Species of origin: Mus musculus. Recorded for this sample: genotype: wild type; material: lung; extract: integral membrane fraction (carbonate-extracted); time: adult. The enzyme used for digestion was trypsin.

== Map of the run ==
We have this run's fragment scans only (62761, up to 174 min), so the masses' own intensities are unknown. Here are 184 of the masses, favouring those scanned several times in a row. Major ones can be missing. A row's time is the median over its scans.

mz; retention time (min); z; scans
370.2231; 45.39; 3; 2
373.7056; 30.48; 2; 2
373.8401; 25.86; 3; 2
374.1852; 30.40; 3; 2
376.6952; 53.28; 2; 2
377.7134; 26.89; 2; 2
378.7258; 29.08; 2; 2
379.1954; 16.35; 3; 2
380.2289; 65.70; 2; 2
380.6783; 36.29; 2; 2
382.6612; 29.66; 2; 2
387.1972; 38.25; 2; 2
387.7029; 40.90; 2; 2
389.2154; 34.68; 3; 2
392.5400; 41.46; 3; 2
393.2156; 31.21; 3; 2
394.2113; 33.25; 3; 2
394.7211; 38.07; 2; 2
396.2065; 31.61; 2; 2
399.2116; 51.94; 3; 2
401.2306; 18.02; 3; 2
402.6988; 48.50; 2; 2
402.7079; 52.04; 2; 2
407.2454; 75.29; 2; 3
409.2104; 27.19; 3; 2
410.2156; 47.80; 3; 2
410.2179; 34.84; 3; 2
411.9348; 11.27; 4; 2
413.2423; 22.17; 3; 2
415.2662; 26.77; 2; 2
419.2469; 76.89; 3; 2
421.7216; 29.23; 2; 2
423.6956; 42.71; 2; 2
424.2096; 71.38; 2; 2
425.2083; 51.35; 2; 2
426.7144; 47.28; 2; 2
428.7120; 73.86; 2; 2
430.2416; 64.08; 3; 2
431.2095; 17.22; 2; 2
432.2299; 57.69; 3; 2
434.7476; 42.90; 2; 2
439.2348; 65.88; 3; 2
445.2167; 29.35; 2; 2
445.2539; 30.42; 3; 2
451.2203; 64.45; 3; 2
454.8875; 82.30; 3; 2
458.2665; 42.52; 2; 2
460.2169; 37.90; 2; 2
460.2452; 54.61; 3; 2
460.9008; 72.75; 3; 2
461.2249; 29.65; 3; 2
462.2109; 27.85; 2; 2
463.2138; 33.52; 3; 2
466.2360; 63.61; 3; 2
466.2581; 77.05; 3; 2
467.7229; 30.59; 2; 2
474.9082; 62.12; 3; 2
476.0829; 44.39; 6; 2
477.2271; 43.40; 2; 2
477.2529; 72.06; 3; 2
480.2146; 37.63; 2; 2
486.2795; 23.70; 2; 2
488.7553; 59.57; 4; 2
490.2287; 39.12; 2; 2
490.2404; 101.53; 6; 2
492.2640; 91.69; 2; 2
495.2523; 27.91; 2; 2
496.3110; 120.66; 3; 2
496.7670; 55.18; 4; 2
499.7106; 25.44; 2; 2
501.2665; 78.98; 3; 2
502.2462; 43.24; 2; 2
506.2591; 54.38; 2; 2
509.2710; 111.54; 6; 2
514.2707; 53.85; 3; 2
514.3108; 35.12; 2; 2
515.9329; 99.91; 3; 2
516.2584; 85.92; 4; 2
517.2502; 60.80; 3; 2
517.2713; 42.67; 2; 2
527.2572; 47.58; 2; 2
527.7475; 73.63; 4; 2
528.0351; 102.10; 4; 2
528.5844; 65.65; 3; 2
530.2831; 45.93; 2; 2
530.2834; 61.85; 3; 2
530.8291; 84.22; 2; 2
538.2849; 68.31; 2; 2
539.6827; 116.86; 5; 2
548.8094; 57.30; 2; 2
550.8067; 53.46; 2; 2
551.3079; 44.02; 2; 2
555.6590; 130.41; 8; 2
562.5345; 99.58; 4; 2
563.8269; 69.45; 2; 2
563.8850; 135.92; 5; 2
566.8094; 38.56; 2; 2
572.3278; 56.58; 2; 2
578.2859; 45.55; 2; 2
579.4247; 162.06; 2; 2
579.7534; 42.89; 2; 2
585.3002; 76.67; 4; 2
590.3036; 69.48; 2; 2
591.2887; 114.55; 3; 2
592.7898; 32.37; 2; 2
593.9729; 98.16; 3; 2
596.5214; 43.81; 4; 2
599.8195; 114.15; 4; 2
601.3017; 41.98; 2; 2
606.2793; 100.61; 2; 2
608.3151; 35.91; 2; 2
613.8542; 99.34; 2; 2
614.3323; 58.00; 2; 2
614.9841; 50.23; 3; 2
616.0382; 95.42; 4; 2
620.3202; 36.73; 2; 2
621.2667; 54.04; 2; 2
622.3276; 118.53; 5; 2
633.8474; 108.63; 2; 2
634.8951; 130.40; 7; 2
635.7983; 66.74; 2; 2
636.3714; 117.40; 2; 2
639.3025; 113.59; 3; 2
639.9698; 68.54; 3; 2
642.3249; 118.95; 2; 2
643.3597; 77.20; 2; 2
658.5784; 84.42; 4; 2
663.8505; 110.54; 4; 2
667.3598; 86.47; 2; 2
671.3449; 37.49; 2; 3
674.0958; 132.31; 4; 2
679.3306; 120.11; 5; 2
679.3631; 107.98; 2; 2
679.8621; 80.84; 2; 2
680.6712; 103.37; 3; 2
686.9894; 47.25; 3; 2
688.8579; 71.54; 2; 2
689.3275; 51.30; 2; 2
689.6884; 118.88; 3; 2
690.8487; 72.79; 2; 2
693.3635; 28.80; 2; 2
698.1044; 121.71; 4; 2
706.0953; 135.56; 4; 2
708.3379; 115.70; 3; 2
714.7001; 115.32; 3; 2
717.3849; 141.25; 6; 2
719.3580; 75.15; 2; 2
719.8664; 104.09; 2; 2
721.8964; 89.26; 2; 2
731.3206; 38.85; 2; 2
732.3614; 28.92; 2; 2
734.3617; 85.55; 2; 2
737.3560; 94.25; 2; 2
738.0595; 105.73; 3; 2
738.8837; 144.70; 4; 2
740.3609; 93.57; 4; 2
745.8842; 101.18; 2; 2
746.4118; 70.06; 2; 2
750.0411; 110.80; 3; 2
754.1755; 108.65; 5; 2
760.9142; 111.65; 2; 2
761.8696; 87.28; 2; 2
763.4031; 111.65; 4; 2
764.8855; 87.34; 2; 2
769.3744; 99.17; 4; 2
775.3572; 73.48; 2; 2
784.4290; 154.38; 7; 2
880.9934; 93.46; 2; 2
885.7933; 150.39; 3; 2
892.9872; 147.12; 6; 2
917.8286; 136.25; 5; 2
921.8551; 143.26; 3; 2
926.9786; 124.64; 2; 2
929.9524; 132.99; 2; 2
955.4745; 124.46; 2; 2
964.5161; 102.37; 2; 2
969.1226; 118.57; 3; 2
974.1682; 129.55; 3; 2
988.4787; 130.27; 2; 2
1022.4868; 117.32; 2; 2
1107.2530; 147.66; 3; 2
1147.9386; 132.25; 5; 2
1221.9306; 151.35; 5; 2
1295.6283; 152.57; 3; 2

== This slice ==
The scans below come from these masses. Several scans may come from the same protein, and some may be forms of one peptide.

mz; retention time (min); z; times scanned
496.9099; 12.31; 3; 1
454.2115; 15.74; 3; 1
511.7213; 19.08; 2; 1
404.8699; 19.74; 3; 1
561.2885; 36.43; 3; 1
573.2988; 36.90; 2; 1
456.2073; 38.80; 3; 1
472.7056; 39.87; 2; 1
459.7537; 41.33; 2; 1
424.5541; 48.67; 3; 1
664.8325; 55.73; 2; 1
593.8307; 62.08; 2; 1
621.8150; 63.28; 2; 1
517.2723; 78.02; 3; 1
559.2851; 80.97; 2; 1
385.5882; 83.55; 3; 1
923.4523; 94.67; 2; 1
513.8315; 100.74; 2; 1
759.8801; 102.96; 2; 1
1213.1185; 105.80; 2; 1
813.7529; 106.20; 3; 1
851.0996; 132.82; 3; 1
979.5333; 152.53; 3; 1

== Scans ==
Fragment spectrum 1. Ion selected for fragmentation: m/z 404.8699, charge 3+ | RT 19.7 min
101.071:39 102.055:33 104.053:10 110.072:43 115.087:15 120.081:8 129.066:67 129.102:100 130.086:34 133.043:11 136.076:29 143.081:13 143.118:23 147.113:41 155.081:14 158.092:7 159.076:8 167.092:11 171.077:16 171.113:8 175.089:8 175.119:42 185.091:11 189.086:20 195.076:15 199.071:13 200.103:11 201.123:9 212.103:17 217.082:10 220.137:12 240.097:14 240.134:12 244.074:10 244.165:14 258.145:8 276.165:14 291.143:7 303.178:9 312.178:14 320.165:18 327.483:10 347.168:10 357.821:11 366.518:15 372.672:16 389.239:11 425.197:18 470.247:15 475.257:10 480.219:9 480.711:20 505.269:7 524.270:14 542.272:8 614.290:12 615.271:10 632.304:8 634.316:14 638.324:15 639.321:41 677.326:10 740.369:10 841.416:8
Annotation:
175.119 y1 +R
312.178 y2 +H
542.272 y4 +TE
639.321 y5 +P
320.165 y5^2
740.369 y6 +T
841.416 y7 +T
129.066 b2 +GA
200.103 b3 +A
158.092 y1-NH3
101.071 a2
102.055 immonium E
110.072 immonium H
Best match: GAAATTTPTEHR
ID confidence: 99%
Not ruled out: none close

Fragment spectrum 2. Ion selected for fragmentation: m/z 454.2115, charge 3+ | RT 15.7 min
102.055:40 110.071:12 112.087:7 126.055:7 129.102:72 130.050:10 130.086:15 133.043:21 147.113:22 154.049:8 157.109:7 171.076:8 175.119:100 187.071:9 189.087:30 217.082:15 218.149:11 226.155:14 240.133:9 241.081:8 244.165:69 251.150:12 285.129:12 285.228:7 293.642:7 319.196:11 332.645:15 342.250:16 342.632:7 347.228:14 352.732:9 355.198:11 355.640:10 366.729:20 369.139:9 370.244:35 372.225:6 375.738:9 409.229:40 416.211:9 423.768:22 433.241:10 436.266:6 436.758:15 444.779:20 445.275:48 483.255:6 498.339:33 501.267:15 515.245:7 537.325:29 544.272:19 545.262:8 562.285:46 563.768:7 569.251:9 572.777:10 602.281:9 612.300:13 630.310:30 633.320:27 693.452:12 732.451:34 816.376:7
Annotation:
147.113 y1 +K
244.165 y2 +P
372.225 y3 +Q
501.267 y4 +E
630.310 y5 +E
816.376 y7 +GE
572.777 y10^2 +KAE
217.082 b2 +SE
416.211 b4 +KA
545.262 b5 +E
602.281 b6 +G
129.102 y1-H2O
130.086 y1-NH3
226.155 y2-H2O
355.198 y3-NH3
483.255 y4-H2O
612.300 y5-H2O
563.768 y10-H2O^2
189.087 a2
102.055 immonium E
Best match: SEKAEGEEEQPK
ID confidence: 99%
Not ruled out: none close
Another precursor seems to contribute: IHM[+15.9949]GNC[+57.0215]AENTAK/3 at m/z 454.54, with y2 218.149, b2 251.150, y3 319.196, y4 433.241, y5 562.285, b5 569.251, y6 633.320

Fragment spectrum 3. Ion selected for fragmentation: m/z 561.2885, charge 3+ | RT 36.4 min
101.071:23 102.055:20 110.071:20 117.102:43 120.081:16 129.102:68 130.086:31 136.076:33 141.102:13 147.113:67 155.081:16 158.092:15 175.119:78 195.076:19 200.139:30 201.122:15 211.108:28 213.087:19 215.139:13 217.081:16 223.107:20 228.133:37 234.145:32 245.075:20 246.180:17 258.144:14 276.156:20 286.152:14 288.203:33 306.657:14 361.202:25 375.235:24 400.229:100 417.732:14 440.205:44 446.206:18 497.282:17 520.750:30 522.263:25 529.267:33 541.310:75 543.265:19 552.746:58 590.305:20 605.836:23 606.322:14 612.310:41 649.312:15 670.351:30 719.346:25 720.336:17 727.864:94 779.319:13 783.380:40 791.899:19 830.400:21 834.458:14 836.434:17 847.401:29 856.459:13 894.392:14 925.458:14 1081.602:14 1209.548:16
Annotation:
147.113 y1 +K
246.180 y2 +V
1081.602 y10
541.310 y10^2
605.836 y11^2 +E
670.351 y12^2 +E
727.864 y13^2 +D
791.899 y14^2 +Q
228.133 b2 +VQ
129.102 y1-H2O
130.086 y1-NH3
719.346 y13-NH3^2
783.380 y14-NH3^2
211.108 b2-NH3
200.139 a2
101.071 immonium Q
102.055 immonium E
Best match: VQDEEPQRPTGAQVK
ID confidence: 99%
Not ruled out: none close

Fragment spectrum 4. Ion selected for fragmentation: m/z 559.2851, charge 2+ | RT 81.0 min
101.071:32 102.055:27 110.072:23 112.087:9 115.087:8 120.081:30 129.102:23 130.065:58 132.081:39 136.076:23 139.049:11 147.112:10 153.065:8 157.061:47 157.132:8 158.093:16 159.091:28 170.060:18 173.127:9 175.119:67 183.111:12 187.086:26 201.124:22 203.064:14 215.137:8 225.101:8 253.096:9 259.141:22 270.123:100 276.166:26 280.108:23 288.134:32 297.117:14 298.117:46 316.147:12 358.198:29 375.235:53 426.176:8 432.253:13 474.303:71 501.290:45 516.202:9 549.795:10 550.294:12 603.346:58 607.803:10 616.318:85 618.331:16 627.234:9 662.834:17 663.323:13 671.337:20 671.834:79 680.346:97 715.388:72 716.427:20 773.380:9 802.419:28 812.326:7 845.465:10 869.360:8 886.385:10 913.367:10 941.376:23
Annotation:
175.119 y1 +R
432.253 y4 +AVS
618.331 y5 +W
715.388 y6 +P
358.198 y6^2
802.419 y7 +S
203.064 b2 +SD
316.147 b3 +L
158.093 y1-NH3
112.087 immonium R-NH3
159.091 immonium W
Best match: SDLSPWAVSR
ID confidence: 99%
Not ruled out: none close

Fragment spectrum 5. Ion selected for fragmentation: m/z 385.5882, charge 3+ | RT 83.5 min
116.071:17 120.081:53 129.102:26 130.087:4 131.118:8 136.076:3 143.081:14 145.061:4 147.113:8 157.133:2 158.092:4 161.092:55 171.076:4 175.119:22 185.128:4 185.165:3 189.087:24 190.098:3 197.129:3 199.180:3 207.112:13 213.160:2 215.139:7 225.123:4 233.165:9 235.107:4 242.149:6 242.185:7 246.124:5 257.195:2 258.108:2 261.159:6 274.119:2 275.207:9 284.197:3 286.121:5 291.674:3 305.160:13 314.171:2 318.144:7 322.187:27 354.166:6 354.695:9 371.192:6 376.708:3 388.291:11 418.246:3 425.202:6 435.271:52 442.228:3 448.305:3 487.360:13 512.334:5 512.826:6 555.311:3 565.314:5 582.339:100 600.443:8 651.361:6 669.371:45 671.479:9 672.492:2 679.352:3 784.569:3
Annotation:
147.113 y1 +K
275.207 y2 +K
388.291 y3 +L
487.360 y4 +V
600.443 y5 +L
671.479 y6 +A
784.569 y7 +L
242.149 b2 +LQ
371.192 b3 +E
555.311 b5 +LA
129.102 y1-H2O
130.087 y1-NH3
257.195 y2-H2O
448.305 y8-H2O^2
512.334 y9-H2O^2
512.826 y9-NH3^2
225.123 b2-NH3
354.166 b3-NH3
Best match: LQELALVLKK
ID confidence: 99%
Not ruled out: none close

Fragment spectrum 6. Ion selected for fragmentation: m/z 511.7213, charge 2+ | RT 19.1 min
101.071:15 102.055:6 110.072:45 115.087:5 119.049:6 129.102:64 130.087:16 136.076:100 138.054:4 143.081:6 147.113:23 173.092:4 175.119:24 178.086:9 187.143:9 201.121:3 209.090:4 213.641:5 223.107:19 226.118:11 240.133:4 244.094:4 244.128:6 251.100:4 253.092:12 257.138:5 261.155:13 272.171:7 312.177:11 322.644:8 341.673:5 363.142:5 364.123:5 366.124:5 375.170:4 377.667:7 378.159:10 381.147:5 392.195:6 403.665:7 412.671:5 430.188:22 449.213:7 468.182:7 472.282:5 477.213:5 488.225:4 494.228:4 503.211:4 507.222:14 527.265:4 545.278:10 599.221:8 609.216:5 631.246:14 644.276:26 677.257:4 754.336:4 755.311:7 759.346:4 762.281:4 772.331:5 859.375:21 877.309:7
Annotation:
147.113 y1 +K
261.155 y2 +N
392.195 y3 +M
507.222 y4 +D
644.276 y5 +H
322.644 y5^2
772.331 y6 +Q
859.375 y7 +S
430.188 y7^2
251.100 b2 +YS
631.246 b5 +QHD
762.281 b6 +M
129.102 y1-H2O
130.087 y1-NH3
244.128 y2-NH3
375.170 y3-NH3
754.336 y6-H2O
755.311 y6-NH3
377.667 y6-H2O^2
378.159 y6-NH3^2
223.107 a2
503.211 precursor-NH3^2
253.092 internal HD
381.147 internal QHD
468.182 internal SQHD
101.071 immonium Q
110.072 immonium H
136.076 immonium Y
Best match: YSQHDMNK
ID confidence: 99%
Not ruled out: none close

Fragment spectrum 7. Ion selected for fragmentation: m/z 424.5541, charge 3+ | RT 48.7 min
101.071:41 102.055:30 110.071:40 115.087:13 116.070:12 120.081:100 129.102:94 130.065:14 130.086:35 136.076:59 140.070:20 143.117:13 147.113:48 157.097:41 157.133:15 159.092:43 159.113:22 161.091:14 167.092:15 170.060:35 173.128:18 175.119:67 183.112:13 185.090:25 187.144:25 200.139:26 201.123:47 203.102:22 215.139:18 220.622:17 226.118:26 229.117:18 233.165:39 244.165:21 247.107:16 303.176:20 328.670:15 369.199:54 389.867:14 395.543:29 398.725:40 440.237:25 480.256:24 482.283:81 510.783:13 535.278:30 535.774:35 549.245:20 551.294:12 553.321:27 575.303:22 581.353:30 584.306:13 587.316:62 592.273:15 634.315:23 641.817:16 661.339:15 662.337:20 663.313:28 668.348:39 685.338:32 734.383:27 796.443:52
Annotation:
175.119 y1 +R
369.199 y2 +H[+57.0215]
482.283 y3 +I
581.353 y4 +V
796.443 y6 +SQ
398.725 y6^2
480.256 y7^2 +Y
395.543 y9^3 +PQ
185.090 b2 +SP
535.278 y8-H2O^2
535.774 y8-NH3^2
157.097 a2
101.071 immonium Q
110.071 immonium H
136.076 immonium Y
Best match: SPQYSQVIH[+57.0215]R
ID confidence: 90%
Not ruled out: none close

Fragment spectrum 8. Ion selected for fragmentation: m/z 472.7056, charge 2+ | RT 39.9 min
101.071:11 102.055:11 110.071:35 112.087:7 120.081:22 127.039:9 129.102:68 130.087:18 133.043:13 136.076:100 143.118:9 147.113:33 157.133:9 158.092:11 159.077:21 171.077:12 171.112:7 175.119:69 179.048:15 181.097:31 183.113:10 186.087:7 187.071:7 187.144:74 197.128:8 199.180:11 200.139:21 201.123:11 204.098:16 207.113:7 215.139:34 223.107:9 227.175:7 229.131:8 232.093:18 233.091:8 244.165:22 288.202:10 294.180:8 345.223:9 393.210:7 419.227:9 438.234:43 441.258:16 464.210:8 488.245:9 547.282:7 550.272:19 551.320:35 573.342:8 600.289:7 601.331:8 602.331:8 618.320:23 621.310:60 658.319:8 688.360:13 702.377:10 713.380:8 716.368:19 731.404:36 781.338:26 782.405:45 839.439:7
Annotation:
175.119 y1 +R
550.272 y4 +FNN
621.310 y5 +A
781.338 y6 +C[+57.0215]
158.092 y1-NH3
112.087 immonium R-NH3
120.081 immonium F
133.043 immonium C(cam)
136.076 immonium Y
Best match: YC[+57.0215]AFNNR
ID confidence: 95%
Not ruled out: none close
Another precursor seems to contribute: TLLAQANSK/2 at m/z 473.27, with y1 147.113, b2 215.139, y4 419.227, y5 547.282, y6 618.320, y7 731.404

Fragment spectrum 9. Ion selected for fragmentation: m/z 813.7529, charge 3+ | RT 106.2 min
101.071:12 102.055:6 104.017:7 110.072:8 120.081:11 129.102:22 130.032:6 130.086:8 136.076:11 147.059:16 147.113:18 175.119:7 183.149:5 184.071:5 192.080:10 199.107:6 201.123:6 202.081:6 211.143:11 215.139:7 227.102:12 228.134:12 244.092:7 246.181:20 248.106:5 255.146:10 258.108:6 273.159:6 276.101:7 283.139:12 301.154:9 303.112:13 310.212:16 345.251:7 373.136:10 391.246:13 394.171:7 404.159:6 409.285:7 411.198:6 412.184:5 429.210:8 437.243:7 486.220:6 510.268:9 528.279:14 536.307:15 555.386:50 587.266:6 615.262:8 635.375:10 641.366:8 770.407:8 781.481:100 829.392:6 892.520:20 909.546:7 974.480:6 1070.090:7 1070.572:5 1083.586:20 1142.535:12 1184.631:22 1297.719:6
Annotation:
147.113 y1 +K
246.181 y2 +V
345.251 y3 +V
555.386 y5 +PL
781.481 y7 +PE
391.246 y7^2
909.546 y8 +Q
1083.586 y9 +C[+71.0371]
1184.631 y10 +T
1297.719 y11 +L
202.081 b3 +GGS
301.154 b4 +V
429.210 b5 +Q
528.279 b6 +V
641.366 b7 +L
770.407 b8 +E
1142.535 b11 +DQE
129.102 y1-H2O
130.086 y1-NH3
892.520 y8-NH3
184.071 b3-H2O
283.139 b4-H2O
411.198 b5-H2O
412.184 b5-NH3
510.268 b6-H2O
273.159 a4
183.149 internal PL-CO
199.107 internal PE-CO
211.143 internal PL
215.139 internal LT
227.102 internal PE
228.134 internal VQ
244.092 internal DQ
248.106 internal TC[+71.0371]-CO
258.108 internal QE
276.101 internal TC[+71.0371]
303.112 internal C[+71.0371]Q
310.212 internal PLV
373.136 internal EDQ
404.159 internal TC[+71.0371]Q
437.243 internal PEPL
486.220 internal LEDQ
536.307 internal PEPLV
635.375 internal PEPLVV
101.071 immonium Q
102.055 immonium E
Best match: GGSVQVLEDQELTC[+71.0371]QPEPLVVK
ID confidence: 90%
Not ruled out: none close

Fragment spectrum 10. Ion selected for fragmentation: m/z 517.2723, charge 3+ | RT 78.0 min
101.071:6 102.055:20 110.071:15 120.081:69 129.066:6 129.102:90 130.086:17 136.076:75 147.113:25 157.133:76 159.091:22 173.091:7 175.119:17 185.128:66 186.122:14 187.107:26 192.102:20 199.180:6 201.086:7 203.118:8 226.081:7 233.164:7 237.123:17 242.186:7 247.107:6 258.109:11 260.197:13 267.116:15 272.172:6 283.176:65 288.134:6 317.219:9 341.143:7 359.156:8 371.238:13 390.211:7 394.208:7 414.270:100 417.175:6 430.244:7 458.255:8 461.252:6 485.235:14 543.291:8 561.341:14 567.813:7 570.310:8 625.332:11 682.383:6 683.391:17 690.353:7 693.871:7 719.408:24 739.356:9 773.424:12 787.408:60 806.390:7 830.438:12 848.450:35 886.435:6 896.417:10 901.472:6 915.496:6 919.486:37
Annotation:
175.119 y1 +R
272.172 y2 +P
371.238 y3 +V
186.122 y3^2
543.291 y5 +GD
690.353 y6 +F
787.408 y7 +P
394.208 y7^2
915.496 y8 +K
458.255 y8^2
693.871 y12^2
570.310 y10-NH3^2
247.107 b2-H2O
237.123 a2
341.143 internal TEQ-H2O
359.156 internal TEQ
417.175 internal PFGD
430.244 internal KPFG
101.071 immonium Q
102.055 immonium E
120.081 immonium F
136.076 immonium Y
Best match: YTEQLKPFGDVPR
ID confidence: 99%
Not ruled out: none close

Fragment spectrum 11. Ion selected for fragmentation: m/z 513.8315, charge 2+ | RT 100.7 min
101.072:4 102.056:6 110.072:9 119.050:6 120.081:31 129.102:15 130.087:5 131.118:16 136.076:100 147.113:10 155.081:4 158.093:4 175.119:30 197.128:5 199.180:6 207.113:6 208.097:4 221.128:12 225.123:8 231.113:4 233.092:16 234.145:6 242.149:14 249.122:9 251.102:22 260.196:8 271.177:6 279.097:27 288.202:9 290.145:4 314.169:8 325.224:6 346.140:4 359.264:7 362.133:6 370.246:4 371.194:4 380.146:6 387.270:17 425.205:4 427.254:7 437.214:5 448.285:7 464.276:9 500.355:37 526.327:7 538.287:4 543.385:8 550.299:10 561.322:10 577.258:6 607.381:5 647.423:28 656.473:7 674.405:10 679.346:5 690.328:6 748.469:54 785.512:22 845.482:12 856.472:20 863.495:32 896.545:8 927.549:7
Relative to scan 5, the neutral mass is about 128.09 Da lighter. The peaks in common include that scan's b2, b3 and y1. Shifted by that mass: that scan's y3 to 260.196 (y2 here), y4 to 359.264 (y3 here), y6 to 543.385 (y5 here), y7 to 656.473 (y6 here).
Annotation:
147.113 y1 +K
260.196 y2 +L
359.264 y3 +V
543.385 y5 +AL
656.473 y6 +L
785.512 y7 +E
242.149 b2 +LQ
371.194 b3 +E
129.102 y1-H2O
130.087 y1-NH3
896.545 y8-NH3
448.285 y8-H2O^2
225.123 b2-NH3
538.287 b5-NH3
101.072 immonium Q
102.056 immonium E
Best match: LQELALVLK
ID confidence: 90%
Not ruled out: none close

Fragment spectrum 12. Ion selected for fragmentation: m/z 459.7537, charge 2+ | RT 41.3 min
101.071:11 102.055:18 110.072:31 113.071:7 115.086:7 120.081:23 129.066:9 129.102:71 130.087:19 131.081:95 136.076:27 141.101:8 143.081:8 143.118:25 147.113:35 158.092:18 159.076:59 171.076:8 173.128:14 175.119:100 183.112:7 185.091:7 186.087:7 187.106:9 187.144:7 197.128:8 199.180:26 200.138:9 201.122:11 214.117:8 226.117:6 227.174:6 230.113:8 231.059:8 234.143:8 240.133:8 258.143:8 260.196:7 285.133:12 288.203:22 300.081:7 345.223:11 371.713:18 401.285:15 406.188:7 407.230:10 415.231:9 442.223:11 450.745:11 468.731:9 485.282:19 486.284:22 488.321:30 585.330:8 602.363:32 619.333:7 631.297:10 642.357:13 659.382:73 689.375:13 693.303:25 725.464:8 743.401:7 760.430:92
Annotation:
175.119 y1 +R
288.203 y2 +L
401.285 y3 +L
488.321 y4 +S
602.363 y5 +N
659.382 y6 +G
760.430 y7 +T
159.076 b2 +SA
158.092 y1-NH3
585.330 y5-NH3
642.357 y6-NH3
743.401 y7-NH3
371.713 y7-H2O^2
407.230 y8-H2O^2
131.081 a2
450.745 precursor-H2O^2
173.128 internal SL-CO
183.112 internal SL-H2O
199.180 internal LL-CO
201.122 internal SL
227.174 internal LL
230.113 internal ATG
Best match: SATGNSLLR
ID confidence: 50%
Not ruled out: SATGNSILR, 50%
Mass alone cannot separate the I and L versions.

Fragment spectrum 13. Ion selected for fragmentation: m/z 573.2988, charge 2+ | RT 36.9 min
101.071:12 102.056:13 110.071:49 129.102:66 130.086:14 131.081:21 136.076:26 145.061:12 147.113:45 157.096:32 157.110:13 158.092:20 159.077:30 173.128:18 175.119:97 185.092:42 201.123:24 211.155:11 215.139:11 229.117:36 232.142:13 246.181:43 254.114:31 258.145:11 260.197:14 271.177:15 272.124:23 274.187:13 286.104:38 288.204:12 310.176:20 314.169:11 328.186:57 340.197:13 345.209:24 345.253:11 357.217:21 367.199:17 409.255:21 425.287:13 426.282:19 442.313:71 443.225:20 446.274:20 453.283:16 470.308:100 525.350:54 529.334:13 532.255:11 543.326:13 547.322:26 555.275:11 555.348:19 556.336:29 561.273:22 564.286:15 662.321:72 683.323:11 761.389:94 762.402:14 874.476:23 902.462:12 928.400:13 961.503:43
Annotation:
175.119 y1 +R
232.142 y2 +G
561.273 y5 +SNQ
662.321 y6 +T
761.389 y7 +V
874.476 y8 +I
961.503 y9 +S
185.092 b2 +SP
272.124 b3 +S
158.092 y1-NH3
254.114 b3-H2O
367.199 b4-H2O
157.096 a2
101.071 immonium Q
Best match: SPSIVTSNQGR
ID confidence: 99%
Not ruled out: none close

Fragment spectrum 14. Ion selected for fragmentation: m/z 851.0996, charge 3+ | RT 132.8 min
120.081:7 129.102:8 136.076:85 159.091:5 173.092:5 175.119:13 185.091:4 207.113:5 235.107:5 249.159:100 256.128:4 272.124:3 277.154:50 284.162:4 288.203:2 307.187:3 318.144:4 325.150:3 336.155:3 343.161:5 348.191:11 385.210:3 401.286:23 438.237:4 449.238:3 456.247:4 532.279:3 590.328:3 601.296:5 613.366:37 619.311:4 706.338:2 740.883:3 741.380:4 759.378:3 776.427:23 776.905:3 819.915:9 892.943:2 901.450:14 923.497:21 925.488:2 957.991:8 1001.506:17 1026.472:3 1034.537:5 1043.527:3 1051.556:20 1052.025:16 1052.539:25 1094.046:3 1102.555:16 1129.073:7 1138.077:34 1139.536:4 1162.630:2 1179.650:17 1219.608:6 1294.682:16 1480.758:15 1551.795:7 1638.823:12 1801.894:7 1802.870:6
Annotation:
175.119 y1 +R
288.203 y2 +I
401.286 y3 +L
613.366 y5 +PD
307.187 y5^2
776.427 y6 +Y
923.497 y7 +F
1051.556 y8 +Q
1179.650 y9 +K
590.328 y9^2
1294.682 y10 +D
1480.758 y11 +W
740.883 y11^2
1551.795 y12 +A
1638.823 y13 +S
819.915 y13^2
1801.894 y14 +Y
901.450 y14^2
957.991 y15^2 +L
1001.506 y16^2 +S
1052.025 y17^2 +T
1102.555 y18^2 +T
1138.077 y19^2 +A
1219.608 y20^2 +Y
277.154 b2 +LY
348.191 b3 +A
449.238 b4 +T
1034.537 y8-NH3
1162.630 y9-NH3
892.943 y14-NH3^2
1094.046 y18-NH3^2
1129.073 y19-H2O^2
532.279 b5-H2O
619.311 b6-H2O
249.159 a2
173.092 internal AT
207.113 internal YA-CO
235.107 internal YA
318.144 internal YAT-H2O
336.155 internal YAT
120.081 immonium F
136.076 immonium Y
159.091 immonium W
741.380 y11^2 isotope
Best match: LYATTSLYSAWDKQFYPDLIR
ID confidence: 99%
Not ruled out: none close

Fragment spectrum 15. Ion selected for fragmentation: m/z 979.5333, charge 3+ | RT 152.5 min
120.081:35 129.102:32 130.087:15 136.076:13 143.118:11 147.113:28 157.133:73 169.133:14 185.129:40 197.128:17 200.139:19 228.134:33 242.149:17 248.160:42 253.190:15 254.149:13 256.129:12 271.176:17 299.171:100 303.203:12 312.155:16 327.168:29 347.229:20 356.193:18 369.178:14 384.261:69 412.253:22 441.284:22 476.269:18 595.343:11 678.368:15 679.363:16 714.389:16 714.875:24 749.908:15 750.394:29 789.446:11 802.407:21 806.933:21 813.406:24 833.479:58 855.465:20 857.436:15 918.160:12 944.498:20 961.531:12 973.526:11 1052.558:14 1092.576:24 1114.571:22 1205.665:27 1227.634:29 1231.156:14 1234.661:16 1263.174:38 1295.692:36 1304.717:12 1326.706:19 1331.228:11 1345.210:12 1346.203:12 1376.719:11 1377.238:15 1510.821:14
Annotation: no ion series assigned
Best match: unidentified

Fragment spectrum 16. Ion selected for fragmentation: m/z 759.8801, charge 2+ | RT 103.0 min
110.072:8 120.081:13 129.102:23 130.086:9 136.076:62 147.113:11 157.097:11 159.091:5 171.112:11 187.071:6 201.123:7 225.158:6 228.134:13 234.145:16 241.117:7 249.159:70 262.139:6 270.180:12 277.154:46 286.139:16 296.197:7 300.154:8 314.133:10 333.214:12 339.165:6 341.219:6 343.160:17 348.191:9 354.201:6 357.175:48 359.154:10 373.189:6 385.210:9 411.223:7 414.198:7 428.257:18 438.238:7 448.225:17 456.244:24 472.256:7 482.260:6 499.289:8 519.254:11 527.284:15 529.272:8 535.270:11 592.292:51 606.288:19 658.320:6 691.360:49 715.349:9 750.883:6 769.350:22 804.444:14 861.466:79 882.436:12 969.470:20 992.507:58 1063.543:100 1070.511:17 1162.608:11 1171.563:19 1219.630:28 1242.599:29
Against scan 14, the neutral mass is about 1032.53 Da lighter. The peaks in common include that scan's b2 and b3. Shifted by that mass: scan 14's y9 to 147.113 (y1 here), y11 to 448.225 (y3 here), y12 to 519.254 (y4 here), y13 to 606.288 (y5 here), y14 to 769.350 (y6 here).
Annotation:
147.113 y1 +K
262.139 y2 +D
448.225 y3 +W
519.254 y4 +A
606.288 y5 +S
769.350 y6 +Y
882.436 y7 +L
969.470 y8 +S
1070.511 y9 +T
1171.563 y10 +T
1242.599 y11 +A
277.154 b2 +LY
348.191 b3 +A
129.102 y1-H2O
130.086 y1-NH3
249.159 a2
136.076 immonium Y
159.091 immonium W
Best match: LYATTSLYSAWDK
ID confidence: 99%
Not ruled out: none close

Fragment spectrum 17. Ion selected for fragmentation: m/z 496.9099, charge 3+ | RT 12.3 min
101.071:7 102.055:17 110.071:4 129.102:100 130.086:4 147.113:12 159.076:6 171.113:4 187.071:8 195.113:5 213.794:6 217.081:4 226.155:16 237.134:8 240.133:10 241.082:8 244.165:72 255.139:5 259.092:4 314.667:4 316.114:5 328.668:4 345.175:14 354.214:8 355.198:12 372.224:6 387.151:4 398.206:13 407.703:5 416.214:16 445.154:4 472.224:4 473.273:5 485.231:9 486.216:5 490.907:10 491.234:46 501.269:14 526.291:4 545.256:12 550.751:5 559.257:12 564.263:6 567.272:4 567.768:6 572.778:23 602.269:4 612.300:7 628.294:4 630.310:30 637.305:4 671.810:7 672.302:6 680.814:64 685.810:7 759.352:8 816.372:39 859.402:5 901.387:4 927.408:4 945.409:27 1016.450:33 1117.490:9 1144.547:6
Compared with scan 2, the neutral mass is about 128.10 Da heavier. Recurring here: that scan's y1, y2, y3, y4, y5, y7 and y10^2. Moved by the same mass: that scan's b2 to 345.175 (b3 here).
Annotation:
147.113 y1 +K
244.165 y2 +P
372.224 y3 +Q
501.269 y4 +E
630.310 y5 +E
759.352 y6 +E
816.372 y7 +G
945.409 y8 +E
1016.450 y9 +A
1144.547 y10 +K
572.778 y10^2
637.305 y11^2 +E
680.814 y12^2 +S
345.175 b3 +KSE
473.273 b4 +K
1117.490 b10
559.257 b10^2
671.810 b12^2 +QP
129.102 y1-H2O
130.086 y1-NH3
226.155 y2-H2O
354.214 y3-H2O
355.198 y3-NH3
612.300 y5-H2O
927.408 y8-H2O
564.263 y10-NH3^2
628.294 y11-H2O^2
672.302 y12-NH3^2
526.291 b5-H2O
328.668 b6-NH3^2
486.216 b9-NH3^2
490.907 precursor-H2O^3
491.234 precursor-NH3^3
159.076 internal EG-CO
187.071 internal EG
217.081 internal SE
241.082 internal EE-H2O
259.092 internal EE
316.114 internal EGE
387.151 internal EEQ
416.214 internal SEKA
445.154 internal EGEE
101.071 immonium Q
102.055 immonium E
Best match: KSEKAEGEEEQPK
ID confidence: 99%
Not ruled out: none close

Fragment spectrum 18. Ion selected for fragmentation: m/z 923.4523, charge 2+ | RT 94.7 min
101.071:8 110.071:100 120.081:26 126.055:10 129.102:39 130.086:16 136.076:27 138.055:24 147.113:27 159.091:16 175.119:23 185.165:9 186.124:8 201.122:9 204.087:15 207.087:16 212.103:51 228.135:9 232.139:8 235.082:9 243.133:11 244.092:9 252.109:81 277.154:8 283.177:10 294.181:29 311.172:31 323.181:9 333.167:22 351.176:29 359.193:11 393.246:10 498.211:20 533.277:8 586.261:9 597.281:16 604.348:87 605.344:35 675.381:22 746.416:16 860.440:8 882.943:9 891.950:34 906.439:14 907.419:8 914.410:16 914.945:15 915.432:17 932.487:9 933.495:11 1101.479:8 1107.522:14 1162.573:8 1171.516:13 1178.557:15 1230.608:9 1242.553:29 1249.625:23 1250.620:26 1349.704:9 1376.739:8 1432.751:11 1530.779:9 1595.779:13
Annotation:
147.113 y1 +K
294.181 y2 +F
393.246 y3 +V
604.348 y5 +PN
675.381 y6 +A
746.416 y7 +A
932.487 y8 +W
1162.573 y10 +TE
1249.625 y11 +S
252.109 b2 +HN
351.176 b3 +V
498.211 b4 +M[+15.9949]
597.281 b5 +V
914.410 b8 +STE
1171.516 b10 +WA
586.261 b10^2
1242.553 b11 +A
129.102 y1-H2O
130.086 y1-NH3
277.154 y2-NH3
235.082 b2-NH3
333.167 b3-H2O
1107.522 b10-CH4SO
1178.557 b11-CH4SO
323.181 a3
914.945 precursor-NH3^2
212.103 internal PN
311.172 internal PNV
110.071 immonium H
120.081 immonium F
159.091 immonium W
1250.620 y11 isotope
Best match: HNVM[+15.9949]VSTEWAAPNVFK
ID confidence: 99%
Not ruled out: none close

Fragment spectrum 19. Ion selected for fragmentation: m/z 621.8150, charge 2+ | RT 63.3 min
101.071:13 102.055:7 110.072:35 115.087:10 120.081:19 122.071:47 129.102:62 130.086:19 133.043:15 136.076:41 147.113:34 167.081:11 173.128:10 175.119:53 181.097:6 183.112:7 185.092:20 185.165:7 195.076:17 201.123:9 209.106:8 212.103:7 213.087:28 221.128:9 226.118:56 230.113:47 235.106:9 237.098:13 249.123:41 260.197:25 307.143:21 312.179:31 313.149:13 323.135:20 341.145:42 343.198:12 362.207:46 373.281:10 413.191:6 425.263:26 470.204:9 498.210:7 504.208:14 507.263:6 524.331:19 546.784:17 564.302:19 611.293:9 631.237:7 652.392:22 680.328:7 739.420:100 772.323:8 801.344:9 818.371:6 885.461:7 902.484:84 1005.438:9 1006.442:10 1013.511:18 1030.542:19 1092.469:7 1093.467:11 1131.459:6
Annotation:
175.119 y1 +R
312.179 y2 +H
425.263 y3 +I
524.331 y4 +V
652.392 y5 +Q
739.420 y6 +S
902.484 y7 +Y
1030.542 y8 +Q
564.302 y9^2 +P
213.087 b2 +[+27.9949]-SP
341.145 b3 +Q
504.208 b4 +Y
818.371 b7 +SQV
885.461 y7-NH3
1013.511 y8-NH3
507.263 y8-NH3^2
195.076 b2-H2O
323.135 b3-H2O
801.344 b7-NH3
185.092 a2
313.149 a3
226.118 internal PQ
101.071 immonium Q
110.072 immonium H
136.076 immonium Y
Best match: [+27.9949]-SPQYSQVIHR
ID confidence: 85%
Not ruled out: none close

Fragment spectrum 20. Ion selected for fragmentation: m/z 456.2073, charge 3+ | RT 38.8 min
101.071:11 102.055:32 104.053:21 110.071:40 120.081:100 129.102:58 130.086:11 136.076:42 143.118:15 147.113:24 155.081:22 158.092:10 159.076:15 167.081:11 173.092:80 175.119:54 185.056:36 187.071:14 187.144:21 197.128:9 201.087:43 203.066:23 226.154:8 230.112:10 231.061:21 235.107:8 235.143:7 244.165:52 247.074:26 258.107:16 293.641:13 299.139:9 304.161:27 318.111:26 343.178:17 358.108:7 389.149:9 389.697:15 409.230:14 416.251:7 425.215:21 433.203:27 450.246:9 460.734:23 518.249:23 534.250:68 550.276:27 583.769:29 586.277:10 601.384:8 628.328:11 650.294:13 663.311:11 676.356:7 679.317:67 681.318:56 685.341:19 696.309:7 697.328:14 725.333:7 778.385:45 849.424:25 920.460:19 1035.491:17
Annotation:
175.119 y1 +R
550.276 y4 +SC[+57.0215]K
679.317 y5 +E
778.385 y6 +V
389.697 y6^2
849.424 y7 +A
425.215 y7^2
920.460 y8 +A
460.734 y8^2
1035.491 y9 +D
518.249 y9^2
583.769 y10^2 +M
201.087 b2 +AE
158.092 y1-NH3
173.092 a2
258.107 internal DAA
318.111 internal MDA
389.149 internal MDAA
102.055 immonium E
104.053 immonium M
Best match: AEMDAAVESC[+57.0215]KR
ID confidence: 99%
Not ruled out: none close

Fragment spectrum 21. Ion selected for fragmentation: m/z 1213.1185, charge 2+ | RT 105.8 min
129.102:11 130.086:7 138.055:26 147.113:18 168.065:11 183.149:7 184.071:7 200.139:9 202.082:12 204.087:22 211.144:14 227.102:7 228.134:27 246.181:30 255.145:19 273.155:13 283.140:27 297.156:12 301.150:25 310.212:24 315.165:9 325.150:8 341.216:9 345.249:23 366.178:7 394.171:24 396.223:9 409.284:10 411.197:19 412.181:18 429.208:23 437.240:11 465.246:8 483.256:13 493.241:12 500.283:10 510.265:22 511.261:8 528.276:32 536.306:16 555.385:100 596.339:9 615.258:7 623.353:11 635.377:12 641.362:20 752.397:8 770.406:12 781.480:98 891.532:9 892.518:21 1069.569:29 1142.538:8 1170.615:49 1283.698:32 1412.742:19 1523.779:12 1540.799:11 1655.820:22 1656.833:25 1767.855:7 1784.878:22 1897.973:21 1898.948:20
Against scan 9, the neutral mass is about 14.01 Da lighter. Recurring here: that scan's b7, b8, b11, y1, y2, y3, y5 and y7. Moved by the same mass: scan 9's y9 to 1069.569, y10 to 1170.615, y11 to 1283.698.
Annotation:
147.113 y1 +K
246.181 y2 +V
345.249 y3 +V
555.385 y5 +PL
781.480 y7 +PE
1069.569 y9 +C[+57.0215]Q
1170.615 y10 +T
1283.698 y11 +L
1412.742 y12 +E
1540.799 y13 +Q
1655.820 y14 +D
1784.878 y15 +E
202.082 b3 +GGS
301.150 b4 +V
429.208 b5 +Q
528.276 b6 +V
641.362 b7 +L
770.406 b8 +E
1142.538 b11 +DQE
129.102 y1-H2O
130.086 y1-NH3
891.532 y8-H2O
892.518 y8-NH3
1523.779 y13-NH3
1767.855 y15-NH3
184.071 b3-H2O
283.140 b4-H2O
411.197 b5-H2O
412.181 b5-NH3
510.265 b6-H2O
623.353 b7-H2O
752.397 b8-H2O
273.155 a4
500.283 a6
183.149 internal PL-CO
200.139 internal VQ-CO
211.144 internal PL
227.102 internal PE
228.134 internal VQ
297.156 internal SVQ-H2O
310.212 internal PLV
315.165 internal SVQ
341.216 internal QVL
437.240 internal PEPL
536.306 internal PEPLV
635.377 internal PEPLVV
1656.833 y14 isotope
Best match: GGSVQVLEDQELTC[+57.0215]QPEPLVVK
ID confidence: 99%
Not ruled out: none close

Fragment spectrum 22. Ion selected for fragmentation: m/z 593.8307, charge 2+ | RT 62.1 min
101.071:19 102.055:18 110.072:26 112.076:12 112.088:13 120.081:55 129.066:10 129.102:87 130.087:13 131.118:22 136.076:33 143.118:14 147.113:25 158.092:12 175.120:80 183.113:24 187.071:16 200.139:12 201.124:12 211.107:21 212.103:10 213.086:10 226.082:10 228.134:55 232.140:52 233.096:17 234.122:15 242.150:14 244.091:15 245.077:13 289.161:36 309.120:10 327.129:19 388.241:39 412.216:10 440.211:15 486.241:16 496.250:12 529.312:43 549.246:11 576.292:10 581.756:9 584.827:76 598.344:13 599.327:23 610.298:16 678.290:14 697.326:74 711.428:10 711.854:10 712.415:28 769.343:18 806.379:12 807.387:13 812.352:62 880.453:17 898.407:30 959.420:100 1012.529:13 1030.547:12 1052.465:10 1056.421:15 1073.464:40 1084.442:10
Annotation:
175.120 y1 +R
388.241 y3 +GR
529.312 y10^2
187.071 b2 +EG
1012.529 b10
158.092 y1-NH3
486.241 y4-NH3
598.344 y5-H2O
599.327 y5-NH3
711.428 y6-H2O
712.415 y6-NH3
327.129 b4-H2O
440.211 b5-H2O
102.055 a1
584.827 precursor-H2O^2
112.088 immonium R-NH3
Best match: EGASILLDGRR
ID confidence: 90%
Not ruled out: none close
Another precursor seems to contribute: INFDSNSAYR/2 at m/z 593.78, with b2 228.134, y4 496.250, y5 610.298, y6 697.326, y7 812.352, y8 959.420, y9 1073.464

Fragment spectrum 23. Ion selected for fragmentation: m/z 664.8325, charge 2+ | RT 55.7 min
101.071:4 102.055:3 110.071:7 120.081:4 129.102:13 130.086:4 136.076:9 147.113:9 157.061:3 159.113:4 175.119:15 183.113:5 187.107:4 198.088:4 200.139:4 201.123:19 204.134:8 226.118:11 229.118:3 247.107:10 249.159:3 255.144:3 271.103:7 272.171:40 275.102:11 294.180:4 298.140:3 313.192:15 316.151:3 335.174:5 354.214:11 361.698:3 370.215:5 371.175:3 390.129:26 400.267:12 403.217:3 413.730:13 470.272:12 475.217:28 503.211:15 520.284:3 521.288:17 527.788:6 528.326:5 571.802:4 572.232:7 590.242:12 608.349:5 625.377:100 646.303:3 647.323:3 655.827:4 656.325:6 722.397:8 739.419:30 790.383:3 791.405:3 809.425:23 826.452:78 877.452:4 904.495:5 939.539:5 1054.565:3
Annotation:
175.119 y1 +R
272.171 y2 +P
400.267 y3 +K
528.326 y4 +Q
625.377 y5 +P
313.192 y5^2
739.419 y6 +N
370.215 y6^2
826.452 y7 +S
413.730 y7^2
939.539 y8 +I
470.272 y8^2
1054.565 y9 +D
527.788 y9^2
275.102 b2 +[-17.0265]-QY
390.129 b3 +D
503.211 b4 +I
590.242 b5 +S
255.144 y2-NH3
608.349 y5-NH3
722.397 y6-NH3
361.698 y6-NH3^2
809.425 y7-NH3
572.232 b5-H2O
247.107 a2
475.217 a4
655.827 precursor-H2O^2
656.325 precursor-NH3^2
183.113 internal IS-H2O
201.123 internal IS
226.118 internal PQ
229.118 internal DI
298.140 internal DIS-H2O
316.151 internal DIS
354.214 internal PQK
101.071 immonium Q
136.076 immonium Y
Best match: [-17.0265]-QYDISNPQKPR
ID confidence: 99%
Not ruled out: none close

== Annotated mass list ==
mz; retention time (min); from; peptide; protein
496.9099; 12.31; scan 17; KSEKAEGEEEQPK; Rp2
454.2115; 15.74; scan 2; SEKAEGEEEQPK; Rp2
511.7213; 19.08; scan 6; YSQHDMNK; Anxa1
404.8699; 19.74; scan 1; GAAATTTPTEHR; Wnk1
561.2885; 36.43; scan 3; VQDEEPQRPTGAQVK; Afap1l1
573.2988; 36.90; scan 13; SPSIVTSNQGR; Afap1l1
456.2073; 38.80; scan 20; AEMDAAVESC[+57.0215]KR; Aldh6a1
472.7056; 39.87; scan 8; YC[+57.0215]AFNNR; Gimap3 (or a close relative)
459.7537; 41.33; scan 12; SATGNSLLR (I or L uncertain); Gimap3 (or a close relative)
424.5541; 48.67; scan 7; SPQYSQVIH[+57.0215]R; Selenbp1 (or a close relative)
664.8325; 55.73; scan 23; [-17.0265]-QYDISNPQKPR; Selenbp1 (or a close relative)
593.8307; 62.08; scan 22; EGASILLDGRR; Aldh6a1
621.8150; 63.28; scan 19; [+27.9949]-SPQYSQVIHR; Selenbp1 (or a close relative)
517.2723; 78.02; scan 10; YTEQLKPFGDVPR; Gpc4
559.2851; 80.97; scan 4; SDLSPWAVSR; Rab29
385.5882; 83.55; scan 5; LQELALVLKK; Tmem120a
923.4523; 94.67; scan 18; HNVM[+15.9949]VSTEWAAPNVFK; Selenbp1 (or a close relative)
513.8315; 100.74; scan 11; LQELALVLK; Tmem120a
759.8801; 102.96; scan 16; LYATTSLYSAWDK; Selenbp1
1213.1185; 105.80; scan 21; GGSVQVLEDQELTC[+57.0215]QPEPLVVK; Selenbp1 (or a close relative)
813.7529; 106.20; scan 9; GGSVQVLEDQELTC[+71.0371]QPEPLVVK; Selenbp1 (or a close relative)
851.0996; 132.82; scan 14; LYATTSLYSAWDKQFYPDLIR; Selenbp1
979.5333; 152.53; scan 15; unlabelled; -

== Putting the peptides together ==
- Scans 2 and 17: 2 peptides of Protein XRP2 (Rp2, Q9EPK2). These scans cover residues 10-22 of its 347 residues.
- Scans 3 and 13: 2 peptides of Actin filament-associated protein 1-like 1 (Afap1l1, Q8BZI0). These scans cover residues 565-579 and 745-755 of its 768 residues.
- Scans 5 and 11: 2 peptides of Transmembrane protein 120A (Tmem120a, Q8C1E7). These scans cover residues 58-67 of its 343 residues.
- Scans 7, 9, 14, 16, 18, 19, 21 and 23: 6 peptides of Methanethiol oxidase (Selenbp1, P17563). These scans cover residues 53-62, 196-211, 334-344, 358-379 and 399-419 of its 472 residues. 4 of the peptides could also come from a close relative.
- Scans 8 and 12: 2 peptides of GTPase IMAP family member 3 (Gimap3, Q99MI6). These scans cover residues 36-44 and 179-185 of its 301 residues. Each could also come from a close relative.
- Scans 20 and 22: 2 peptides of Methylmalonate-semialdehyde/malonate-semialdehyde dehydrogenase [acylating], mitochondrial (Aldh6a1, Q9EQ20). These scans cover residues 77-88 and 377-387 of its 535 residues.